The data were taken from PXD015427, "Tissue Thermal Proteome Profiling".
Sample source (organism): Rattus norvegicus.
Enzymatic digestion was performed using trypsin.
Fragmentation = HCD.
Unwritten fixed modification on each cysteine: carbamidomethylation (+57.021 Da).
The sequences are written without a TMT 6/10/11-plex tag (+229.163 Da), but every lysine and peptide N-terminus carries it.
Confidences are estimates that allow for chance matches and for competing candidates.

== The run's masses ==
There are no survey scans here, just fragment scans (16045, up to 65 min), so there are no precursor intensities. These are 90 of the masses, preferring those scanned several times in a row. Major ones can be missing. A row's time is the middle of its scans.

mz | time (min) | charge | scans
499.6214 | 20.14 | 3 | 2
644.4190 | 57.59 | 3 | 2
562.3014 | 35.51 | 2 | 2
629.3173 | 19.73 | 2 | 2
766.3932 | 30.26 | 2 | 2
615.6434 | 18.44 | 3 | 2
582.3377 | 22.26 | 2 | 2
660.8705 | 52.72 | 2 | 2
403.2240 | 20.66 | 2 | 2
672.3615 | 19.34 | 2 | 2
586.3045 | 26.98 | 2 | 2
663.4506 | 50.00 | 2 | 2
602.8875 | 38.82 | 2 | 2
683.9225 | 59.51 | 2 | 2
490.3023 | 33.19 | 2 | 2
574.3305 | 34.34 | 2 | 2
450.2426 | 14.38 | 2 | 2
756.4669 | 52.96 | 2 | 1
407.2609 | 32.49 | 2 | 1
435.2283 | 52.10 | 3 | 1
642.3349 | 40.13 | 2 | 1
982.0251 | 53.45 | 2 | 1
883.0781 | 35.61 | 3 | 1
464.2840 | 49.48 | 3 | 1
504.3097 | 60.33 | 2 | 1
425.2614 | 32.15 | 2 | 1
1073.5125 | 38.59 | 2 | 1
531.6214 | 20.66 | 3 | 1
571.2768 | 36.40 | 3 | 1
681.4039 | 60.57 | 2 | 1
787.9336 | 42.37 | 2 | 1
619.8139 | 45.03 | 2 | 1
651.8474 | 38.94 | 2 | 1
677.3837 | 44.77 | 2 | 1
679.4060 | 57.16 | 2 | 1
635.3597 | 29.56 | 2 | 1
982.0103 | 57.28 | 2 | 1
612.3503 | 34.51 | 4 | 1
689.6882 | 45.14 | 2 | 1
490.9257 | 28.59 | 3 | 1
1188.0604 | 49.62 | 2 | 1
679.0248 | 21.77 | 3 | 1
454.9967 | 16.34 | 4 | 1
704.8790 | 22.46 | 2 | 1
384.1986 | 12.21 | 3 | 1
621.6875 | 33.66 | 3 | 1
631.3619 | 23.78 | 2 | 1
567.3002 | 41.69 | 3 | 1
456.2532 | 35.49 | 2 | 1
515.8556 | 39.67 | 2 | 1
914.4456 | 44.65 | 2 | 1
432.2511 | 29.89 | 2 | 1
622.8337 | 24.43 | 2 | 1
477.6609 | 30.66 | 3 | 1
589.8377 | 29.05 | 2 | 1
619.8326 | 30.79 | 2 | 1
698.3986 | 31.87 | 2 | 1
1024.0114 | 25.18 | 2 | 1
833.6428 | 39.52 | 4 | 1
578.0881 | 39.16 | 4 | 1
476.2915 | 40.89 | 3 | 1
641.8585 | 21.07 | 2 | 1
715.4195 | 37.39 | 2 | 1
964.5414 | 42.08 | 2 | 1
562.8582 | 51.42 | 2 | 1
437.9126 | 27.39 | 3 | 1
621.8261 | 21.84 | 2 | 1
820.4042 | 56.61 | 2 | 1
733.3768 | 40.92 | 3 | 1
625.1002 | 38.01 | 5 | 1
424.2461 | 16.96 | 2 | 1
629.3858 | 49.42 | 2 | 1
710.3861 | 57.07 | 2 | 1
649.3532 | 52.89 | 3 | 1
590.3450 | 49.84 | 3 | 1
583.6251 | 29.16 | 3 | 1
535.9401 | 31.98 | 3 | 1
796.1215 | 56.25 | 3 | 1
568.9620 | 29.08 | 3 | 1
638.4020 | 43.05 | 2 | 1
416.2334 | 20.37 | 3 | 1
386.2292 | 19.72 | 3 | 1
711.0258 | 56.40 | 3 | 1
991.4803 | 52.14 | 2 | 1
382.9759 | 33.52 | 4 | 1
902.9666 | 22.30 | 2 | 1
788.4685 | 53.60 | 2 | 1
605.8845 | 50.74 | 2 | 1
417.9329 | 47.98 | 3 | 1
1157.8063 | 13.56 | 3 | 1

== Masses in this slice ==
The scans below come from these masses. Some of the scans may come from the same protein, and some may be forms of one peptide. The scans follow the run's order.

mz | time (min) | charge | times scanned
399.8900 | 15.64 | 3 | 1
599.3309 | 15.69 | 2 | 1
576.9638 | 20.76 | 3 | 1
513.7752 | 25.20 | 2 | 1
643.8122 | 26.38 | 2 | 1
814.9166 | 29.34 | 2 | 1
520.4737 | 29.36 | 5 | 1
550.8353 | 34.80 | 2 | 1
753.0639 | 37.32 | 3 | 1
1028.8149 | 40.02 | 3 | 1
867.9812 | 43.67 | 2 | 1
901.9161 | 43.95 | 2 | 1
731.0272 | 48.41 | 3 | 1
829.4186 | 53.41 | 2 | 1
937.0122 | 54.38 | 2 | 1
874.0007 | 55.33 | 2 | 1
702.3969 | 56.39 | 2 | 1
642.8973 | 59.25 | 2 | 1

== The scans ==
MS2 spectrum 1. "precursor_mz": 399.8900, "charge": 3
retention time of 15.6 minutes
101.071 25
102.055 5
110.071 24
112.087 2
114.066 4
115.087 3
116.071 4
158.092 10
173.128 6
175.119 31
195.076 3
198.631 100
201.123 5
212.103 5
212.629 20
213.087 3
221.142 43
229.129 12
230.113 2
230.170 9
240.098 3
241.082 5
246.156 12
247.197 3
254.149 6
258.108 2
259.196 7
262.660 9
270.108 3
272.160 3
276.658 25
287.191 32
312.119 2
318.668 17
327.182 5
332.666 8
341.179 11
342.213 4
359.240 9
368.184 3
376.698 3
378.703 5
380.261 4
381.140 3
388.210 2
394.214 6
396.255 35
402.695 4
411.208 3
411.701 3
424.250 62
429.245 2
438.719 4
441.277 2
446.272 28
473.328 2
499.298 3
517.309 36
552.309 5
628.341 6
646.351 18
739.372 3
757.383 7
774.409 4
Matched peaks:
  175.119 y1 +R
  246.156 y2 +A
  359.240 y3 +L
  446.272 y4 +S
  517.309 y5 +A
  646.351 y6 +E
  774.409 y7 +Q
  287.191 b1 +G
  424.250 b2 +H
  212.629 b2^2
  552.309 b3 +Q
  276.658 b3^2
  341.179 b4^2 +E
  376.698 b5^2 +A
  158.092 y1-17
  229.129 y2-17
  342.213 y3-17
  429.245 y4-17
  499.298 y5-18
  628.341 y6-18
  757.383 y7-17
  378.703 y7-18^2
  332.666 b4-17^2
  368.184 b5-17^2
  411.208 b6-18^2
  411.701 b6-17^2
  259.196 a1
  396.255 a2
  394.214 precursor-17^3
  173.128 internal-SL-28
  201.123 internal-SL
  230.113 internal-QE-28
  240.098 internal-QE-18
  254.149 internal-ASL-18
  258.108 internal-QE
  272.160 internal-ASL
  101.071 imm. Q
  102.055 imm. E
  110.071 imm. H
  112.087 imm. R-17
  230.170 whole tag
Best candidate: GHQEASLAR (confidence 99%)
From: Emopamil binding protein-like (Predicted), isoform CRA_a (Ebpl, A6K6B7)

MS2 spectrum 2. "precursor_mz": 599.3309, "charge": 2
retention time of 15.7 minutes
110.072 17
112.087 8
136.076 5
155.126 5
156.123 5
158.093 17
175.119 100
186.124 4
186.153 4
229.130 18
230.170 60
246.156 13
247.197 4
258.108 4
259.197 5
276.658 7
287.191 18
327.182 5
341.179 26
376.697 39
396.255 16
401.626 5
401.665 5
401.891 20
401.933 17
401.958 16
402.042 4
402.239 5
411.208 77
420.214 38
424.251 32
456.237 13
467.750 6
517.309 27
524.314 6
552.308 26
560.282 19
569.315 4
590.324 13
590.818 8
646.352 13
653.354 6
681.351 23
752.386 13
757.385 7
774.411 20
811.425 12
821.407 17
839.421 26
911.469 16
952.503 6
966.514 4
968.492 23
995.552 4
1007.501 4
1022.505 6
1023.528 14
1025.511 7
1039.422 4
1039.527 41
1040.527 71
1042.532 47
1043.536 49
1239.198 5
The same neutral mass as scan 1, at another charge and at about the same time. Recurring here: that scan's b3, b4^2, b5^2, y1, y2, y5, y6 and y7.
Matched peaks:
  175.119 y1 +R
  246.156 y2 +A
  517.309 y5 +ASL
  646.352 y6 +E
  774.411 y7 +Q
  911.469 y8 +H
  456.237 y8^2
  287.191 b1 +G
  424.251 b2 +H
  552.308 b3 +Q
  681.351 b4 +E
  341.179 b4^2
  752.386 b5 +A
  376.697 b5^2
  839.421 b6 +S
  420.214 b6^2
  952.503 b7 +L
  158.093 y1-17
  229.130 y2-17
  757.385 y7-17
  821.407 b6-18
  411.208 b6-18^2
  467.750 b7-18^2
  259.197 a1
  396.255 a2
  524.314 a3
  653.354 a4
  811.425 a6
  590.324 precursor-18^2
  590.818 precursor-17^2
  258.108 internal-QE
  110.072 imm. H
  112.087 imm. R-17
  230.170 whole tag
Best candidate: GHQEASLAR (confidence 99%)
From: Emopamil binding protein-like (Predicted), isoform CRA_a (Ebpl, A6K6B7)

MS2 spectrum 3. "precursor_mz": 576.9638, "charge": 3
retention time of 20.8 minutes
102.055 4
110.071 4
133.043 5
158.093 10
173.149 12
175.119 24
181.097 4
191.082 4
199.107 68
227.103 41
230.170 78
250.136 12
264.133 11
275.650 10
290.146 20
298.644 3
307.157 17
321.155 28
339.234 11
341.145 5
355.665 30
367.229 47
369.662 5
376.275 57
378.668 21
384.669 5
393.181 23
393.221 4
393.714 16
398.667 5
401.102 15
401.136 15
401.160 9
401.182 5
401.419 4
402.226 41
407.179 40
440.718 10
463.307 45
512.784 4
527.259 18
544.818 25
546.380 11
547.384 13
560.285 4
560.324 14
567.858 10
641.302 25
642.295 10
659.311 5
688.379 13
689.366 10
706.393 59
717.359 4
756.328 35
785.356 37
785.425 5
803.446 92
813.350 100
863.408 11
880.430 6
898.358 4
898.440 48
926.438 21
Matched peaks:
  376.275 y1 +K
  463.307 y2 +S
  706.393 y4 +EN
  803.446 y5 +P
  402.226 y5^2
  367.229 b1 +H
  527.259 b2 +C
  264.133 b2^2
  641.302 b3 +N
  321.155 b3^2
  756.328 b4 +N(+0.98)
  378.668 b4^2
  813.350 b5 +G
  407.179 b5^2
  926.438 b6 +I
  560.324 y3-17
  688.379 y4-18
  689.366 y4-17
  393.221 y5-18^2
  393.714 y5-17^2
  369.662 b4-18^2
  398.667 b5-17^2
  339.234 a1
  785.356 a5
  898.440 a6
  199.107 internal-PE-28
  227.103 internal-PE
  341.145 internal-PEN
  102.055 imm. E
  110.071 imm. H
  133.043 imm. C(cam)
  230.170 whole tag
Best candidate: HCNN(+0.98)GIPENSK (confidence 99%)
From: Protein Niban 2 (Niban2, B4F7E8)

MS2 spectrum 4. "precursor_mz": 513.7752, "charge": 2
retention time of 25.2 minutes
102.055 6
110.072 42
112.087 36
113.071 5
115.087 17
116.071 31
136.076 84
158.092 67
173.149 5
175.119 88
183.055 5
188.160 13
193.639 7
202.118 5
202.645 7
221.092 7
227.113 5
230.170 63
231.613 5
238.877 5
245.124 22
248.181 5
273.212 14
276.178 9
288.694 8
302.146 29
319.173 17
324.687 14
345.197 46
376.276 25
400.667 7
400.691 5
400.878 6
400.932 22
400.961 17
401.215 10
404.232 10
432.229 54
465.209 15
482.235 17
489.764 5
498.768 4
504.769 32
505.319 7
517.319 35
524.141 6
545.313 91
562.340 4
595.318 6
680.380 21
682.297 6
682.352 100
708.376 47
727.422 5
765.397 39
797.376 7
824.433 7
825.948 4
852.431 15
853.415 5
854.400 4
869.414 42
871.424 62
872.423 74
Matched peaks:
  175.119 y1 +R
  319.173 y3 +GS
  482.235 y4 +Y
  595.318 y5 +L
  682.352 y6 +S
  345.197 b1 +D
  432.229 b2 +S
  545.313 b3 +L
  708.376 b4 +Y
  765.397 b5 +G
  852.431 b6 +S
  158.092 y1-17
  245.124 y2-17
  302.146 y3-17
  465.209 y4-17
  404.232 a2
  517.319 a3
  680.380 a4
  824.433 a6
  504.769 precursor-18^2
  221.092 internal-YG
  112.087 imm. R-17
  136.076 imm. Y
  230.170 whole tag
Best candidate: DSLYGSR (confidence 99%)
From: Glutaminyl-peptide cyclotransferase-like protein (Qpctl, F7FB82)

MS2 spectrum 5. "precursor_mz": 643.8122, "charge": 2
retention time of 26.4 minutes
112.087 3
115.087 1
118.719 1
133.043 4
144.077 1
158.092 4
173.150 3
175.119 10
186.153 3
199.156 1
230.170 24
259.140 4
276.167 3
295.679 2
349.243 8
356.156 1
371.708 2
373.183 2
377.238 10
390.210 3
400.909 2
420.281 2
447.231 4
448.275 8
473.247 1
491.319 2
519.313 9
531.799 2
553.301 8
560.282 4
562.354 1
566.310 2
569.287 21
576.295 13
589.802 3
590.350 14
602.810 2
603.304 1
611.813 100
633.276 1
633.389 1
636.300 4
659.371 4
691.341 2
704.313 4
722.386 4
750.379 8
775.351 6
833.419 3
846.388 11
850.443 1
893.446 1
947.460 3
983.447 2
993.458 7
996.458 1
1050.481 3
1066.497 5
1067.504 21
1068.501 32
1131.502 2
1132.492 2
Matched peaks:
  175.119 y1 +R
  276.167 y2 +T
  390.210 y3 +N
  377.238 b1 +F
  448.275 b2 +A
  519.313 b3 +A
  590.350 b4 +A
  750.379 b5 +C
  158.092 y1-17
  259.140 y2-17
  373.183 y3-17
  473.247 y4-64
  633.276 y5-64
  704.313 y6-64
  775.351 y7-64
  846.388 y8-64
  833.419 b6-64
  947.460 b7-64
  349.243 a1
  420.281 a2
  491.319 a3
  562.354 a4
  722.386 a5
  611.813 precursor-64^2
  112.087 imm. R-17
  133.043 imm. C(cam)
  230.170 whole tag
Best candidate: FAAACM(+15.99)NTR (confidence 98%)
From: Sterile alpha motif domain containing 9 like (Samd9l, A0A8I6AKY8)

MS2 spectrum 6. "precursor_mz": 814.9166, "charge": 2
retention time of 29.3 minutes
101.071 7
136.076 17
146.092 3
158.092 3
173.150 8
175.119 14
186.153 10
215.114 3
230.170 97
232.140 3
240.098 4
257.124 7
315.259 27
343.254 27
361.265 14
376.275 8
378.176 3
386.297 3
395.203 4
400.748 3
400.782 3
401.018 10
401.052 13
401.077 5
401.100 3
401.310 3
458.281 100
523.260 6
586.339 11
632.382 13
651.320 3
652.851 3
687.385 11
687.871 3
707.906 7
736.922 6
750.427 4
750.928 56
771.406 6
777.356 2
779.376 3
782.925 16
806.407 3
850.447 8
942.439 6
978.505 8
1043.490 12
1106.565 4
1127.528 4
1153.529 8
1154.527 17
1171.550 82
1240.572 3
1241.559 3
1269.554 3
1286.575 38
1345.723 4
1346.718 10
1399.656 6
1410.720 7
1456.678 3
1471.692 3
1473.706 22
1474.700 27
Matched peaks:
  175.119 y1 +R
  232.140 y2 +G
  395.203 y3 +Y
  523.260 y4 +Q
  651.320 y5 +Q
  779.376 y6 +Q
  942.439 y7 +Y
  1043.490 y8 +T
  1171.550 y9 +Q
  1286.575 y10 +N(+0.98)
  343.254 b1 +I
  458.281 b2 +N(+0.98)
  586.339 b3 +Q
  687.385 b4 +T
  850.447 b5 +Y
  978.505 b6 +Q
  1106.565 b7 +Q
  158.092 y1-17
  215.114 y2-17
  378.176 y3-17
  1153.529 y9-18
  1154.527 y9-17
  1269.554 y10-17
  315.259 a1
  806.407 precursor-17^2
  257.124 internal-QQ
  101.071 imm. Q
  136.076 imm. Y
  230.170 whole tag
Best candidate: IN(+0.98)QTYQQQYGR (confidence 99%)
From: Annexin A4 (Anxa4, P55260)

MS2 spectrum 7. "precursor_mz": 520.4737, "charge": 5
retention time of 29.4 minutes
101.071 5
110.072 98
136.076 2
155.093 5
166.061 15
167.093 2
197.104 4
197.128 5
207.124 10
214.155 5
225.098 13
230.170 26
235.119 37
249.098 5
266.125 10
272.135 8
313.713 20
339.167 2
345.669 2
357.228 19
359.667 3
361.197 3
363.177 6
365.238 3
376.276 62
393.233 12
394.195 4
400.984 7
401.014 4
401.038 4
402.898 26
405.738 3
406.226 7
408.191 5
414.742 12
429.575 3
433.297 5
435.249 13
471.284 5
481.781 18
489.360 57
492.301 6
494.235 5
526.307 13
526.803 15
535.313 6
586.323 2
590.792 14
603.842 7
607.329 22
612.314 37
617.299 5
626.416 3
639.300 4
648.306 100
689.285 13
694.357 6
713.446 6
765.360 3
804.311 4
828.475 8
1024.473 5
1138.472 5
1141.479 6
Matched peaks:
  376.276 y1 +K
  489.360 y2 +L
  626.416 y3 +H
  313.713 y3^2
  713.446 y4 +S
  357.228 y4^2
  828.475 y5 +N(+0.98)
  414.742 y5^2
  471.284 y6^2 +L
  535.313 y7^2 +Q
  603.842 y8^2 +H
  402.898 y8^3
  435.249 y9^3 +P
  393.233 b1 +Y
  492.301 b2 +V
  607.329 b3 +D
  694.357 b4 +S
  1024.473 b7 +SQD
  590.792 b8^2 +R
  648.306 b9^2 +D
  765.360 b11^2 +PH
  405.738 y5-18^2
  406.226 y5-17^2
  526.307 y7-18^2
  526.803 y7-17^2
  639.300 b9-18^2
  365.238 a1
  197.104 internal-SH-28
  207.124 internal-PH-28
  225.098 internal-SH
  235.119 internal-PH
  266.125 internal-HQ
  272.135 internal-DR
  363.177 internal-PHQ
  494.235 internal-HQLN(+0.98)
  101.071 imm. Q
  110.072 imm. H
  136.076 imm. Y
  230.170 whole tag
Best candidate: YVDSSQDRDPHQLN(+0.98)SHLK (confidence 99%)
From: Caveolin-2 (Cav2, Q2IBC5)

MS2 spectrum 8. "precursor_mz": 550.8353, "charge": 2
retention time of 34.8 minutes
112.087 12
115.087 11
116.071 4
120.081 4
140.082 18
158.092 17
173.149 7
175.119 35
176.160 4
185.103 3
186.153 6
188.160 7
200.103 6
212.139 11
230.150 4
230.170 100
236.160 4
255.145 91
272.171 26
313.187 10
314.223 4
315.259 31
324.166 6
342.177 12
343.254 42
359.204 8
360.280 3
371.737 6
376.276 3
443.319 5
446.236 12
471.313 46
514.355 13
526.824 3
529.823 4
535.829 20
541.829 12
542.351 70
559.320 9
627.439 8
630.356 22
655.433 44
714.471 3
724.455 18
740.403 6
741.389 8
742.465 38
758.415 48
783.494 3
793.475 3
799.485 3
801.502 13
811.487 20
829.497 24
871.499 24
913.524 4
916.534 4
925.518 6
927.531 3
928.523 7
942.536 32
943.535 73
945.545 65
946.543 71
Matched peaks:
  175.119 y1 +R
  272.171 y2 +P
  359.204 y3 +S
  446.236 y4 +S
  559.320 y5 +I
  630.356 y6 +A
  758.415 y7 +Q
  343.254 b1 +L
  471.313 b2 +Q
  542.351 b3 +A
  655.433 b4 +I
  742.465 b5 +S
  829.497 b6 +S
  158.092 y1-17
  255.145 y2-17
  342.177 y3-17
  740.403 y7-18
  741.389 y7-17
  724.455 b5-18
  811.487 b6-18
  315.259 a1
  443.319 a2
  514.355 a3
  627.439 a4
  714.471 a5
  801.502 a6
  541.829 precursor-18^2
  200.103 internal-QA
  313.187 internal-QAI
  112.087 imm. R-17
  230.170 whole tag
Best candidate: LQAISSPR (confidence 99%)
From: Phospholipid transfer protein (Pltp, E9PSP1)

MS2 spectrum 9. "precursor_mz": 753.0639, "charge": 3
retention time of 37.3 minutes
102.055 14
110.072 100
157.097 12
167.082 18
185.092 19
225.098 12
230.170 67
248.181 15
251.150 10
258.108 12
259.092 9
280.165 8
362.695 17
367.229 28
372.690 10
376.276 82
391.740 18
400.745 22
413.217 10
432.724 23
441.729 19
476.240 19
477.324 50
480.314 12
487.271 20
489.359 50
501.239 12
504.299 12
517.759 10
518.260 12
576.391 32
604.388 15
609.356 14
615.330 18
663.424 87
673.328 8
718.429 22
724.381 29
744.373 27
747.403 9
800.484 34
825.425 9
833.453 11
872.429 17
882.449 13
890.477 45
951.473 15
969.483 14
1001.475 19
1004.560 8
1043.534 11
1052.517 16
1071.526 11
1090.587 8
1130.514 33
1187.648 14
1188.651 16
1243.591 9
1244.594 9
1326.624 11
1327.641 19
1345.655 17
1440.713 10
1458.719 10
Matched peaks:
  376.276 y1 +K
  489.359 y2 +L
  604.388 y3 +D
  718.429 y4 +N
  833.453 y5 +D
  890.477 y6 +G
  1090.587 y8 +SI
  1187.648 y9 +P
  367.229 b1 +H
  480.314 b2 +L
  609.356 b3 +E
  724.381 b4 +D
  362.695 b4^2
  825.425 b5 +T
  413.217 b5^2
  882.449 b6 +G
  441.729 b6^2
  969.483 b7 +S
  432.724 b6-18^2
  951.473 b7-18
  476.240 b7-18^2
  1052.517 b8-18
  157.097 internal-PS-28
  167.082 internal-PS-18
  185.092 internal-PS
  102.055 imm. E
  110.072 imm. H
  230.170 whole tag
  1188.651 y9+i
Best candidate: HLEDTGSTPSIGDNDLK (confidence 99%)
From: RPTOR independent companion of MTOR, complex 2 (Rictor, A0A8I5ZNG4)

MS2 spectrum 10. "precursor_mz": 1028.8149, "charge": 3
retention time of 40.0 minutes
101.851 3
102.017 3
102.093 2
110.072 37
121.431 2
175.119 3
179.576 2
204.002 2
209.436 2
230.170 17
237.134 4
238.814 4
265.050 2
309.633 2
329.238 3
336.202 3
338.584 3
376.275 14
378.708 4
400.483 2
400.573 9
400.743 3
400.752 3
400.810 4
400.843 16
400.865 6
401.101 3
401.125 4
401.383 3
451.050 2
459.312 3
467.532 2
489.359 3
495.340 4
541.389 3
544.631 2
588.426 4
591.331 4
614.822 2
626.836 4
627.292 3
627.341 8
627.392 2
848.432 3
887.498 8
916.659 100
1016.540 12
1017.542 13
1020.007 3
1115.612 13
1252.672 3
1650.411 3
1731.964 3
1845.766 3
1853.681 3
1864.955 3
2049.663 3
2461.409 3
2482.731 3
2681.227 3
Matched peaks:
  376.275 y1 +K
  887.498 b6
  1016.540 b7 +E
  1115.612 b8 +V
  1252.672 b9 +H
  626.836 b9^2
  459.312 y2-64
  336.202 internal-VHV
  110.072 imm. H
  230.170 whole tag
  627.341 b9^2+i
  1017.542 b7+i
Best candidate: DQVTTLEVHVCDCEGTVNNCM(+15.99)K isolated at M+1 (confidence 55%) or something unlisted (confidence 45%)
From: Cadherin-1 (Cdh1, Q9R0T4), if the peptide is right

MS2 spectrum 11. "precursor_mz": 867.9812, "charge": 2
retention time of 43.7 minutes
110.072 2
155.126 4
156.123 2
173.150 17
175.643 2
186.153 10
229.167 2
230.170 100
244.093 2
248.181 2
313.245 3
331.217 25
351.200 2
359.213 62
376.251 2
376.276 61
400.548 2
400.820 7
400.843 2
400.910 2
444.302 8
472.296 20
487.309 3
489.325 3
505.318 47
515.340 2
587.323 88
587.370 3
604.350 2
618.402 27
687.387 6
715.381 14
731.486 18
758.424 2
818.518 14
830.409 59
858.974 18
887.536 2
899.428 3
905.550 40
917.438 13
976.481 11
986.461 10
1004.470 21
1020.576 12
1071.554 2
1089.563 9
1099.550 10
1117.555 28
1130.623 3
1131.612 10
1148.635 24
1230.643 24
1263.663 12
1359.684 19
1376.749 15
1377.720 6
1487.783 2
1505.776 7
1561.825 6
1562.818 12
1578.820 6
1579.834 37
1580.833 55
Matched peaks:
  376.276 y1 +K
  505.318 y2 +E
  618.402 y3 +I
  731.486 y4 +L
  818.518 y5 +S
  905.550 y6 +S
  1020.576 y7 +D
  1148.635 y8 +Q
  1263.663 y9 +D
  1376.749 y10 +L
  359.213 b1 +E
  472.296 b2 +L
  587.323 b3 +D
  715.381 b4 +Q
  830.409 b5 +D
  917.438 b6 +S
  1004.470 b7 +S
  1117.555 b8 +L
  1230.643 b9 +I
  1359.684 b10 +E
  487.309 y2-18
  887.536 y6-18
  1130.623 y8-18
  1131.612 y8-17
  899.428 b6-18
  986.461 b7-18
  1099.550 b8-18
  331.217 a1
  444.302 a2
  687.387 a4
  976.481 a7
  1089.563 a8
  858.974 precursor-18^2
  244.093 internal-DQ
  230.170 whole tag
Best candidate: ELDQDSSLIEK (confidence 99%)
From: Sterile alpha motif domain containing 9 like (Samd9l, A0A8I6AKY8)

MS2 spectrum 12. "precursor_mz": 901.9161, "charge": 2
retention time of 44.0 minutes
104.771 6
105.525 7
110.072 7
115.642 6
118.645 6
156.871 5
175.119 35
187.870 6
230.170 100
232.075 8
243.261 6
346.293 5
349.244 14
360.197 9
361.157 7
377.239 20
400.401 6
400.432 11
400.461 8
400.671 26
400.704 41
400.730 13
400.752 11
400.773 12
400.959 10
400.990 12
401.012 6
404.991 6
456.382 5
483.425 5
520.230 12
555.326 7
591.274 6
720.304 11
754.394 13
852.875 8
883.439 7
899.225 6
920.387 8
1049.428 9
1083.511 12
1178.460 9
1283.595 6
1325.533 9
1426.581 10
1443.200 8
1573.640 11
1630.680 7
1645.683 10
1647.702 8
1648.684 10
Matched peaks:
  175.119 y1 +R
  360.197 y3 +AN
  520.230 y4 +C
  720.304 y6 +AE
  920.387 y8 +AE
  1049.428 y9 +E
  1178.460 y10 +E
  1325.533 y11 +F
  1426.581 y12 +T
  377.239 b1 +F
  754.394 b4 +TFE
  883.439 b5 +E
  1083.511 b7 +AE
  1283.595 b9 +AE
  349.244 a1
  230.170 whole tag
Best candidate: FTFEEAEAECANR (confidence 99%)
From: Versican core protein (Fragments) (Vcan, Q9ERB4)

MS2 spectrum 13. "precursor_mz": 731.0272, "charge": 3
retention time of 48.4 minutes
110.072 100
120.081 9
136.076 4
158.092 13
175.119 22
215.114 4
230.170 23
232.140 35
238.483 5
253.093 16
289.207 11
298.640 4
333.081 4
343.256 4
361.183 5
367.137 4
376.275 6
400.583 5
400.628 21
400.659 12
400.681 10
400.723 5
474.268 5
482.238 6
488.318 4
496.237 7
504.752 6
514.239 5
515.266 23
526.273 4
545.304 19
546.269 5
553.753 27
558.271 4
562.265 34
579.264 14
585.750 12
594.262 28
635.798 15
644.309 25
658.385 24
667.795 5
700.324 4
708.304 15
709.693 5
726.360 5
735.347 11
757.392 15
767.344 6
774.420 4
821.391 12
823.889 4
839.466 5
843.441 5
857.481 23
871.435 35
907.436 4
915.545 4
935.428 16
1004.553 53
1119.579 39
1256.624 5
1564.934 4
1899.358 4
Matched peaks:
  175.119 y1 +R
  232.140 y2 +G
  361.183 y3 +E
  474.268 y4 +L
  545.304 y5 +A
  658.385 y6 +L
  857.481 y8 +QA
  1004.553 y9 +F
  1119.579 y10 +D
  1256.624 y11 +H
  579.264 b3 +SM(+15.99)D
  708.304 b4 +E
  821.391 b5 +L
  935.428 b6 +N
  594.262 b8^2 +HD
  667.795 b9^2 +F
  767.344 b11^2 +QA
  823.889 b12^2 +L
  158.092 y1-17
  215.114 y2-17
  839.466 y8-18
  515.266 b3-64
  644.309 b4-64
  757.392 b5-64
  871.435 b6-64
  585.750 b8-17^2
  907.436 b14-17^2
  289.207 a1
  709.693 precursor-64^3
  253.093 internal-HD
  367.137 internal-NHD
  110.072 imm. H
  120.081 imm. F
  230.170 whole tag
Best candidate: SM(+15.99)DELNHDFQALALEGR (confidence 99%)
From: Pumilio homolog 1 (Pum1, A6ISP6)

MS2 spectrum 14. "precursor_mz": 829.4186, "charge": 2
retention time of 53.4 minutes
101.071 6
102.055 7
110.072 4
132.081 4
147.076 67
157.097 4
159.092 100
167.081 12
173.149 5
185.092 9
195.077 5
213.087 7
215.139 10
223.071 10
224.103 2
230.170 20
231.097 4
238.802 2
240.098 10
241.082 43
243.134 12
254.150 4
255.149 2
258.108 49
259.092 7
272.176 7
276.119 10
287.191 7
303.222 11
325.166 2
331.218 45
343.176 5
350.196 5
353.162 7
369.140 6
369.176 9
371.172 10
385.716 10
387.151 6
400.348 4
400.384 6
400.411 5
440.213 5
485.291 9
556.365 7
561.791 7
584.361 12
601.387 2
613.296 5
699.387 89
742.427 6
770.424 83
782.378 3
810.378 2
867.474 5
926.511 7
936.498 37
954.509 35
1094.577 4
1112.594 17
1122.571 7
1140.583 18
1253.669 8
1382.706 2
Matched peaks:
  147.076 y1 +Q
  276.119 y2 +E
  331.218 b1 +T
  485.291 b3 +PG
  584.361 b4 +V
  699.387 b5 +D
  770.424 b6 +A
  867.474 b7 +P
  954.509 b8 +S
  1140.583 b9 +W
  1253.669 b10 +L
  1382.706 b11 +E
  258.108 y2-18
  259.092 y2-17
  387.151 y3-18
  936.498 b8-18
  1122.571 b9-18
  303.222 a1
  556.365 a4
  742.427 a6
  926.511 a8
  1112.594 a9
  157.097 internal-GV
  167.081 internal-PS-18
  185.092 internal-PS
  215.139 internal-LE-28
  243.134 internal-LE
  254.150 internal-PGV
  353.162 internal-PSW-18
  369.176 internal-PGVD
  371.172 internal-PSW
  440.213 internal-PGVDA
  613.296 internal-PSWLE
  101.071 imm. Q
  102.055 imm. E
  159.092 imm. W
  230.170 whole tag
Best candidate: TPGVDAPSWLEEQ (confidence 99%)
From: Arfaptin-1 (Arfip1, Q9JHU5)

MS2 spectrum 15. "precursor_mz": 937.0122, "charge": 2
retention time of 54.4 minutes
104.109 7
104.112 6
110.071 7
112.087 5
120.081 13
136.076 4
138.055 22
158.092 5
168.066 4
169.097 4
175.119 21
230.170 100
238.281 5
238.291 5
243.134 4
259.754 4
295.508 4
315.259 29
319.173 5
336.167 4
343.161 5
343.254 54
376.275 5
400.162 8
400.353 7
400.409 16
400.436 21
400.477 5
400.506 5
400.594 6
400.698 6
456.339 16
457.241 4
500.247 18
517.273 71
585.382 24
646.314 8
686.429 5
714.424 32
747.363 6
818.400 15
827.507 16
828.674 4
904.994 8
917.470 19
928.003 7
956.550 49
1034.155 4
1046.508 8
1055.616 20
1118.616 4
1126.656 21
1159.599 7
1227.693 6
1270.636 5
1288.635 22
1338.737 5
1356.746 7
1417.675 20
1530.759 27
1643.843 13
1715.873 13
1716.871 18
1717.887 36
Matched peaks:
  175.119 y1 +R
  319.173 y3 +GS
  517.273 y5 +PT
  646.314 y6 +E
  747.363 y7 +T
  818.400 y8 +A
  917.470 y9 +V
  1046.508 y10 +E
  1159.599 y11 +L
  1288.635 y12 +E
  1417.675 y13 +E
  1530.759 y14 +L
  343.254 b1 +L
  456.339 b2 +L
  585.382 b3 +E
  714.424 b4 +E
  827.507 b5 +L
  956.550 b6 +E
  1055.616 b7 +V
  1126.656 b8 +A
  1227.693 b9 +T
  1356.746 b10 +E
  158.092 y1-17
  500.247 y5-17
  400.698 y8-18^2
  1270.636 y12-18
  1338.737 b10-18
  315.259 a1
  686.429 a4
  928.003 precursor-18^2
  243.134 internal-LE
  343.161 internal-PTGS
  112.087 imm. R-17
  230.170 whole tag
Best candidate: LLEELEVATEPTGSR (confidence 99%)
From: Immunoglobulin-binding protein 1 (Igbp1, O08836)

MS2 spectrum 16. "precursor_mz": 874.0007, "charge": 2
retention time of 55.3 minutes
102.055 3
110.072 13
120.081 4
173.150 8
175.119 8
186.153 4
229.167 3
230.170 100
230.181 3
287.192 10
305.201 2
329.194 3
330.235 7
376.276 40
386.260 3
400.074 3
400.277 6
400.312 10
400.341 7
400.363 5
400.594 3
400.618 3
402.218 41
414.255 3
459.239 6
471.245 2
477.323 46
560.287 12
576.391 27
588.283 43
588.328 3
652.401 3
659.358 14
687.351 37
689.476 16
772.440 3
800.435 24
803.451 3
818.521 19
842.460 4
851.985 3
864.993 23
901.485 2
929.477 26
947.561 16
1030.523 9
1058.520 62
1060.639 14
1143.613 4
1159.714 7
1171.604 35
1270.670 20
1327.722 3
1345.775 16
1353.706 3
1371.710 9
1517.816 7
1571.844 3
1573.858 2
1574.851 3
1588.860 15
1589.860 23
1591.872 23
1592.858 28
Matched peaks:
  376.276 y1 +K
  477.323 y2 +T
  576.391 y3 +V
  689.476 y4 +I
  818.521 y5 +E
  947.561 y6 +E
  1060.639 y7 +L
  1159.714 y8 +V
  1345.775 y10 +GE
  287.192 b1 +G
  402.218 b2 +D
  459.239 b3 +G
  588.283 b4 +E
  687.351 b5 +V
  800.435 b6 +L
  929.477 b7 +E
  1058.520 b8 +E
  1171.604 b9 +I
  1270.670 b10 +V
  1371.710 b11 +T
  1353.706 b11-18
  560.287 a4
  659.358 a5
  772.440 a6
  901.485 a7
  1030.523 a8
  1143.613 a9
  864.993 precursor-18^2
  471.245 internal-EVLE
  102.055 imm. E
  230.170 whole tag
Best candidate: GDGEVLEEIVTK (confidence 99%)
From: ADP-ribosylation factor-like protein 6-interacting protein 4 (Arl6ip4, Q4V8I5)

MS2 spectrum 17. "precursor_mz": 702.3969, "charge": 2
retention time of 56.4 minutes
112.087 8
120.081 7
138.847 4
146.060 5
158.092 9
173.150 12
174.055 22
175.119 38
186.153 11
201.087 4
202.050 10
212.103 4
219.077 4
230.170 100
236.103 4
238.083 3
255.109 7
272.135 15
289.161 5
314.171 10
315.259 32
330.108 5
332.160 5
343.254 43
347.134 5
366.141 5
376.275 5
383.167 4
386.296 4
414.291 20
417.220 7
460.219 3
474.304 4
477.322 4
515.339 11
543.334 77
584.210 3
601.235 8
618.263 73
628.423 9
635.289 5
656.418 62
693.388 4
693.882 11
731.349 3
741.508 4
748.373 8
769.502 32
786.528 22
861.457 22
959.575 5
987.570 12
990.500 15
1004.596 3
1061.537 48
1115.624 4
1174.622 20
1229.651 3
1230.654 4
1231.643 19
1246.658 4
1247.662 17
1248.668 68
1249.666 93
Matched peaks:
  175.119 y1 +R
  289.161 y2 +N
  417.220 y3 +Q
  635.289 y4 +W(+31.99)
  748.373 y5 +I
  861.457 y6 +I
  990.500 y7 +E
  1061.537 y8 +A
  343.254 b1 +L
  414.291 b2 +A
  543.334 b3 +E
  656.418 b4 +I
  769.502 b5 +I
  987.570 b6 +W(+31.99)
  1115.624 b7 +Q
  158.092 y1-17
  272.135 y2-17
  618.263 y4-17
  731.349 y5-17
  315.259 a1
  386.296 a2
  515.339 a3
  628.423 a4
  741.508 a5
  959.575 a6
  693.388 precursor-18^2
  693.882 precursor-17^2
  201.087 internal-AE
  314.171 internal-AEI
  332.160 internal-IW(+31.99)
  347.134 internal-W(+31.99)Q
  460.219 internal-IW(+31.99)Q
  112.087 imm. R-17
  230.170 whole tag
Best candidate: LAEIIW(+31.99)QNR (confidence 90%)
From: Signal transducer and activator of transcription 5B (Stat5b, P52632) (or a close relative)

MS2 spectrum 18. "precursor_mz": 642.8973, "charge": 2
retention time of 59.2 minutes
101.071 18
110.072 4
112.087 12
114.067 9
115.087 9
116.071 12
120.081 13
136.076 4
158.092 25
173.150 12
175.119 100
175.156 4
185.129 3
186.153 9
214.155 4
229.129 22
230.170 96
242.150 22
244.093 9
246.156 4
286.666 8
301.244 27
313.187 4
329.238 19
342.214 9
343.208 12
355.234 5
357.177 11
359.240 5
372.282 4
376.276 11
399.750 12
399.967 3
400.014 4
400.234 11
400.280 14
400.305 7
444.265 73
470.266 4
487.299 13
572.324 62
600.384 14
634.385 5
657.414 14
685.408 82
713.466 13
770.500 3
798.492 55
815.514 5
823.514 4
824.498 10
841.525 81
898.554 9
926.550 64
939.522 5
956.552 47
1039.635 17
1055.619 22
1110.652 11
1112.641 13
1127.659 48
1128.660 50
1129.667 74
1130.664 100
Matched peaks:
  175.119 y1 +R
  246.156 y2 +A
  359.240 y3 +L
  487.299 y4 +Q
  600.384 y5 +L
  713.466 y6 +L
  841.525 y7 +Q
  956.552 y8 +D
  329.238 b1 +V
  444.265 b2 +D
  572.324 b3 +Q
  685.408 b4 +L
  798.492 b5 +L
  926.550 b6 +Q
  1039.635 b7 +L
  158.092 y1-17
  229.129 y2-17
  342.214 y3-17
  824.498 y7-17
  939.522 y8-17
  301.244 a1
  657.414 a4
  770.500 a5
  898.554 a6
  634.385 precursor-17^2
  185.129 internal-LA
  214.155 internal-QL-28
  242.150 internal-QL
  244.093 internal-DQ
  313.187 internal-QLA
  355.234 internal-QLL
  357.177 internal-DQL
  101.071 imm. Q
  112.087 imm. R-17
  230.170 whole tag
Best candidate: VDQLLQLAR (confidence 99%)
From: ATP-binding cassette sub-family B member 10, mitochondrial (Abcb10, Q5FVL8)

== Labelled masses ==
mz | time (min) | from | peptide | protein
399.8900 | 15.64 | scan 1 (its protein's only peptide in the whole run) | GHQEASLAR | Ebpl (rests on one peptide)
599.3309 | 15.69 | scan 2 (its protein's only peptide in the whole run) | GHQEASLAR | Ebpl (rests on one peptide)
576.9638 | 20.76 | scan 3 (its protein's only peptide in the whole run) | HCNN(+0.98)GIPENSK | Niban2 (rests on one peptide)
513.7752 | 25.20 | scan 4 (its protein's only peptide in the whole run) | DSLYGSR | Qpctl (rests on one peptide)
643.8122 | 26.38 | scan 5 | FAAACM(+15.99)NTR | Samd9l
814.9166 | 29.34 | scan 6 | IN(+0.98)QTYQQQYGR | Anxa4
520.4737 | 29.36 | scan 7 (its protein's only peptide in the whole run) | YVDSSQDRDPHQLN(+0.98)SHLK | Cav2 (rests on one peptide)
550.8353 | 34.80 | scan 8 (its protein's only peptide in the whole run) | LQAISSPR | Pltp (rests on one peptide)
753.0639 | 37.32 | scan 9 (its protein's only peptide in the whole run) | HLEDTGSTPSIGDNDLK | Rictor (rests on one peptide)
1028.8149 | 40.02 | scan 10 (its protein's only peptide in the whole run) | DQVTTLEVHVCDCEGTVNNCM(+15.99)K isolated at M+1 (uncertain) | Cdh1, if the peptide is right (rests on one peptide)
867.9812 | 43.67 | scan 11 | ELDQDSSLIEK | Samd9l
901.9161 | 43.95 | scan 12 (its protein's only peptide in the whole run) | FTFEEAEAECANR | Vcan (rests on one peptide)
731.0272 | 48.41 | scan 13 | SM(+15.99)DELNHDFQALALEGR | Pum1
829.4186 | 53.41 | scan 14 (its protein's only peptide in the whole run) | TPGVDAPSWLEEQ | Arfip1 (rests on one peptide)
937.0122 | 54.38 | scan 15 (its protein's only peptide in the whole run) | LLEELEVATEPTGSR | Igbp1 (rests on one peptide)
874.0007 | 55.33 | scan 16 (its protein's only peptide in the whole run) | GDGEVLEEIVTK | Arl6ip4 (rests on one peptide)
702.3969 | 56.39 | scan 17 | LAEIIW(+31.99)QNR | Stat5b (or a close relative)
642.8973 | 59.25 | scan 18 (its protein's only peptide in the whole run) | VDQLLQLAR | Abcb10 (rests on one peptide)

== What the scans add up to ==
- Scans 5 and 11: 2 peptides of Sterile alpha motif domain containing 9 like (Samd9l, A0A8I6AKY8). These scans cover residues 220-228 and 1430-1440 of its 1574 residues.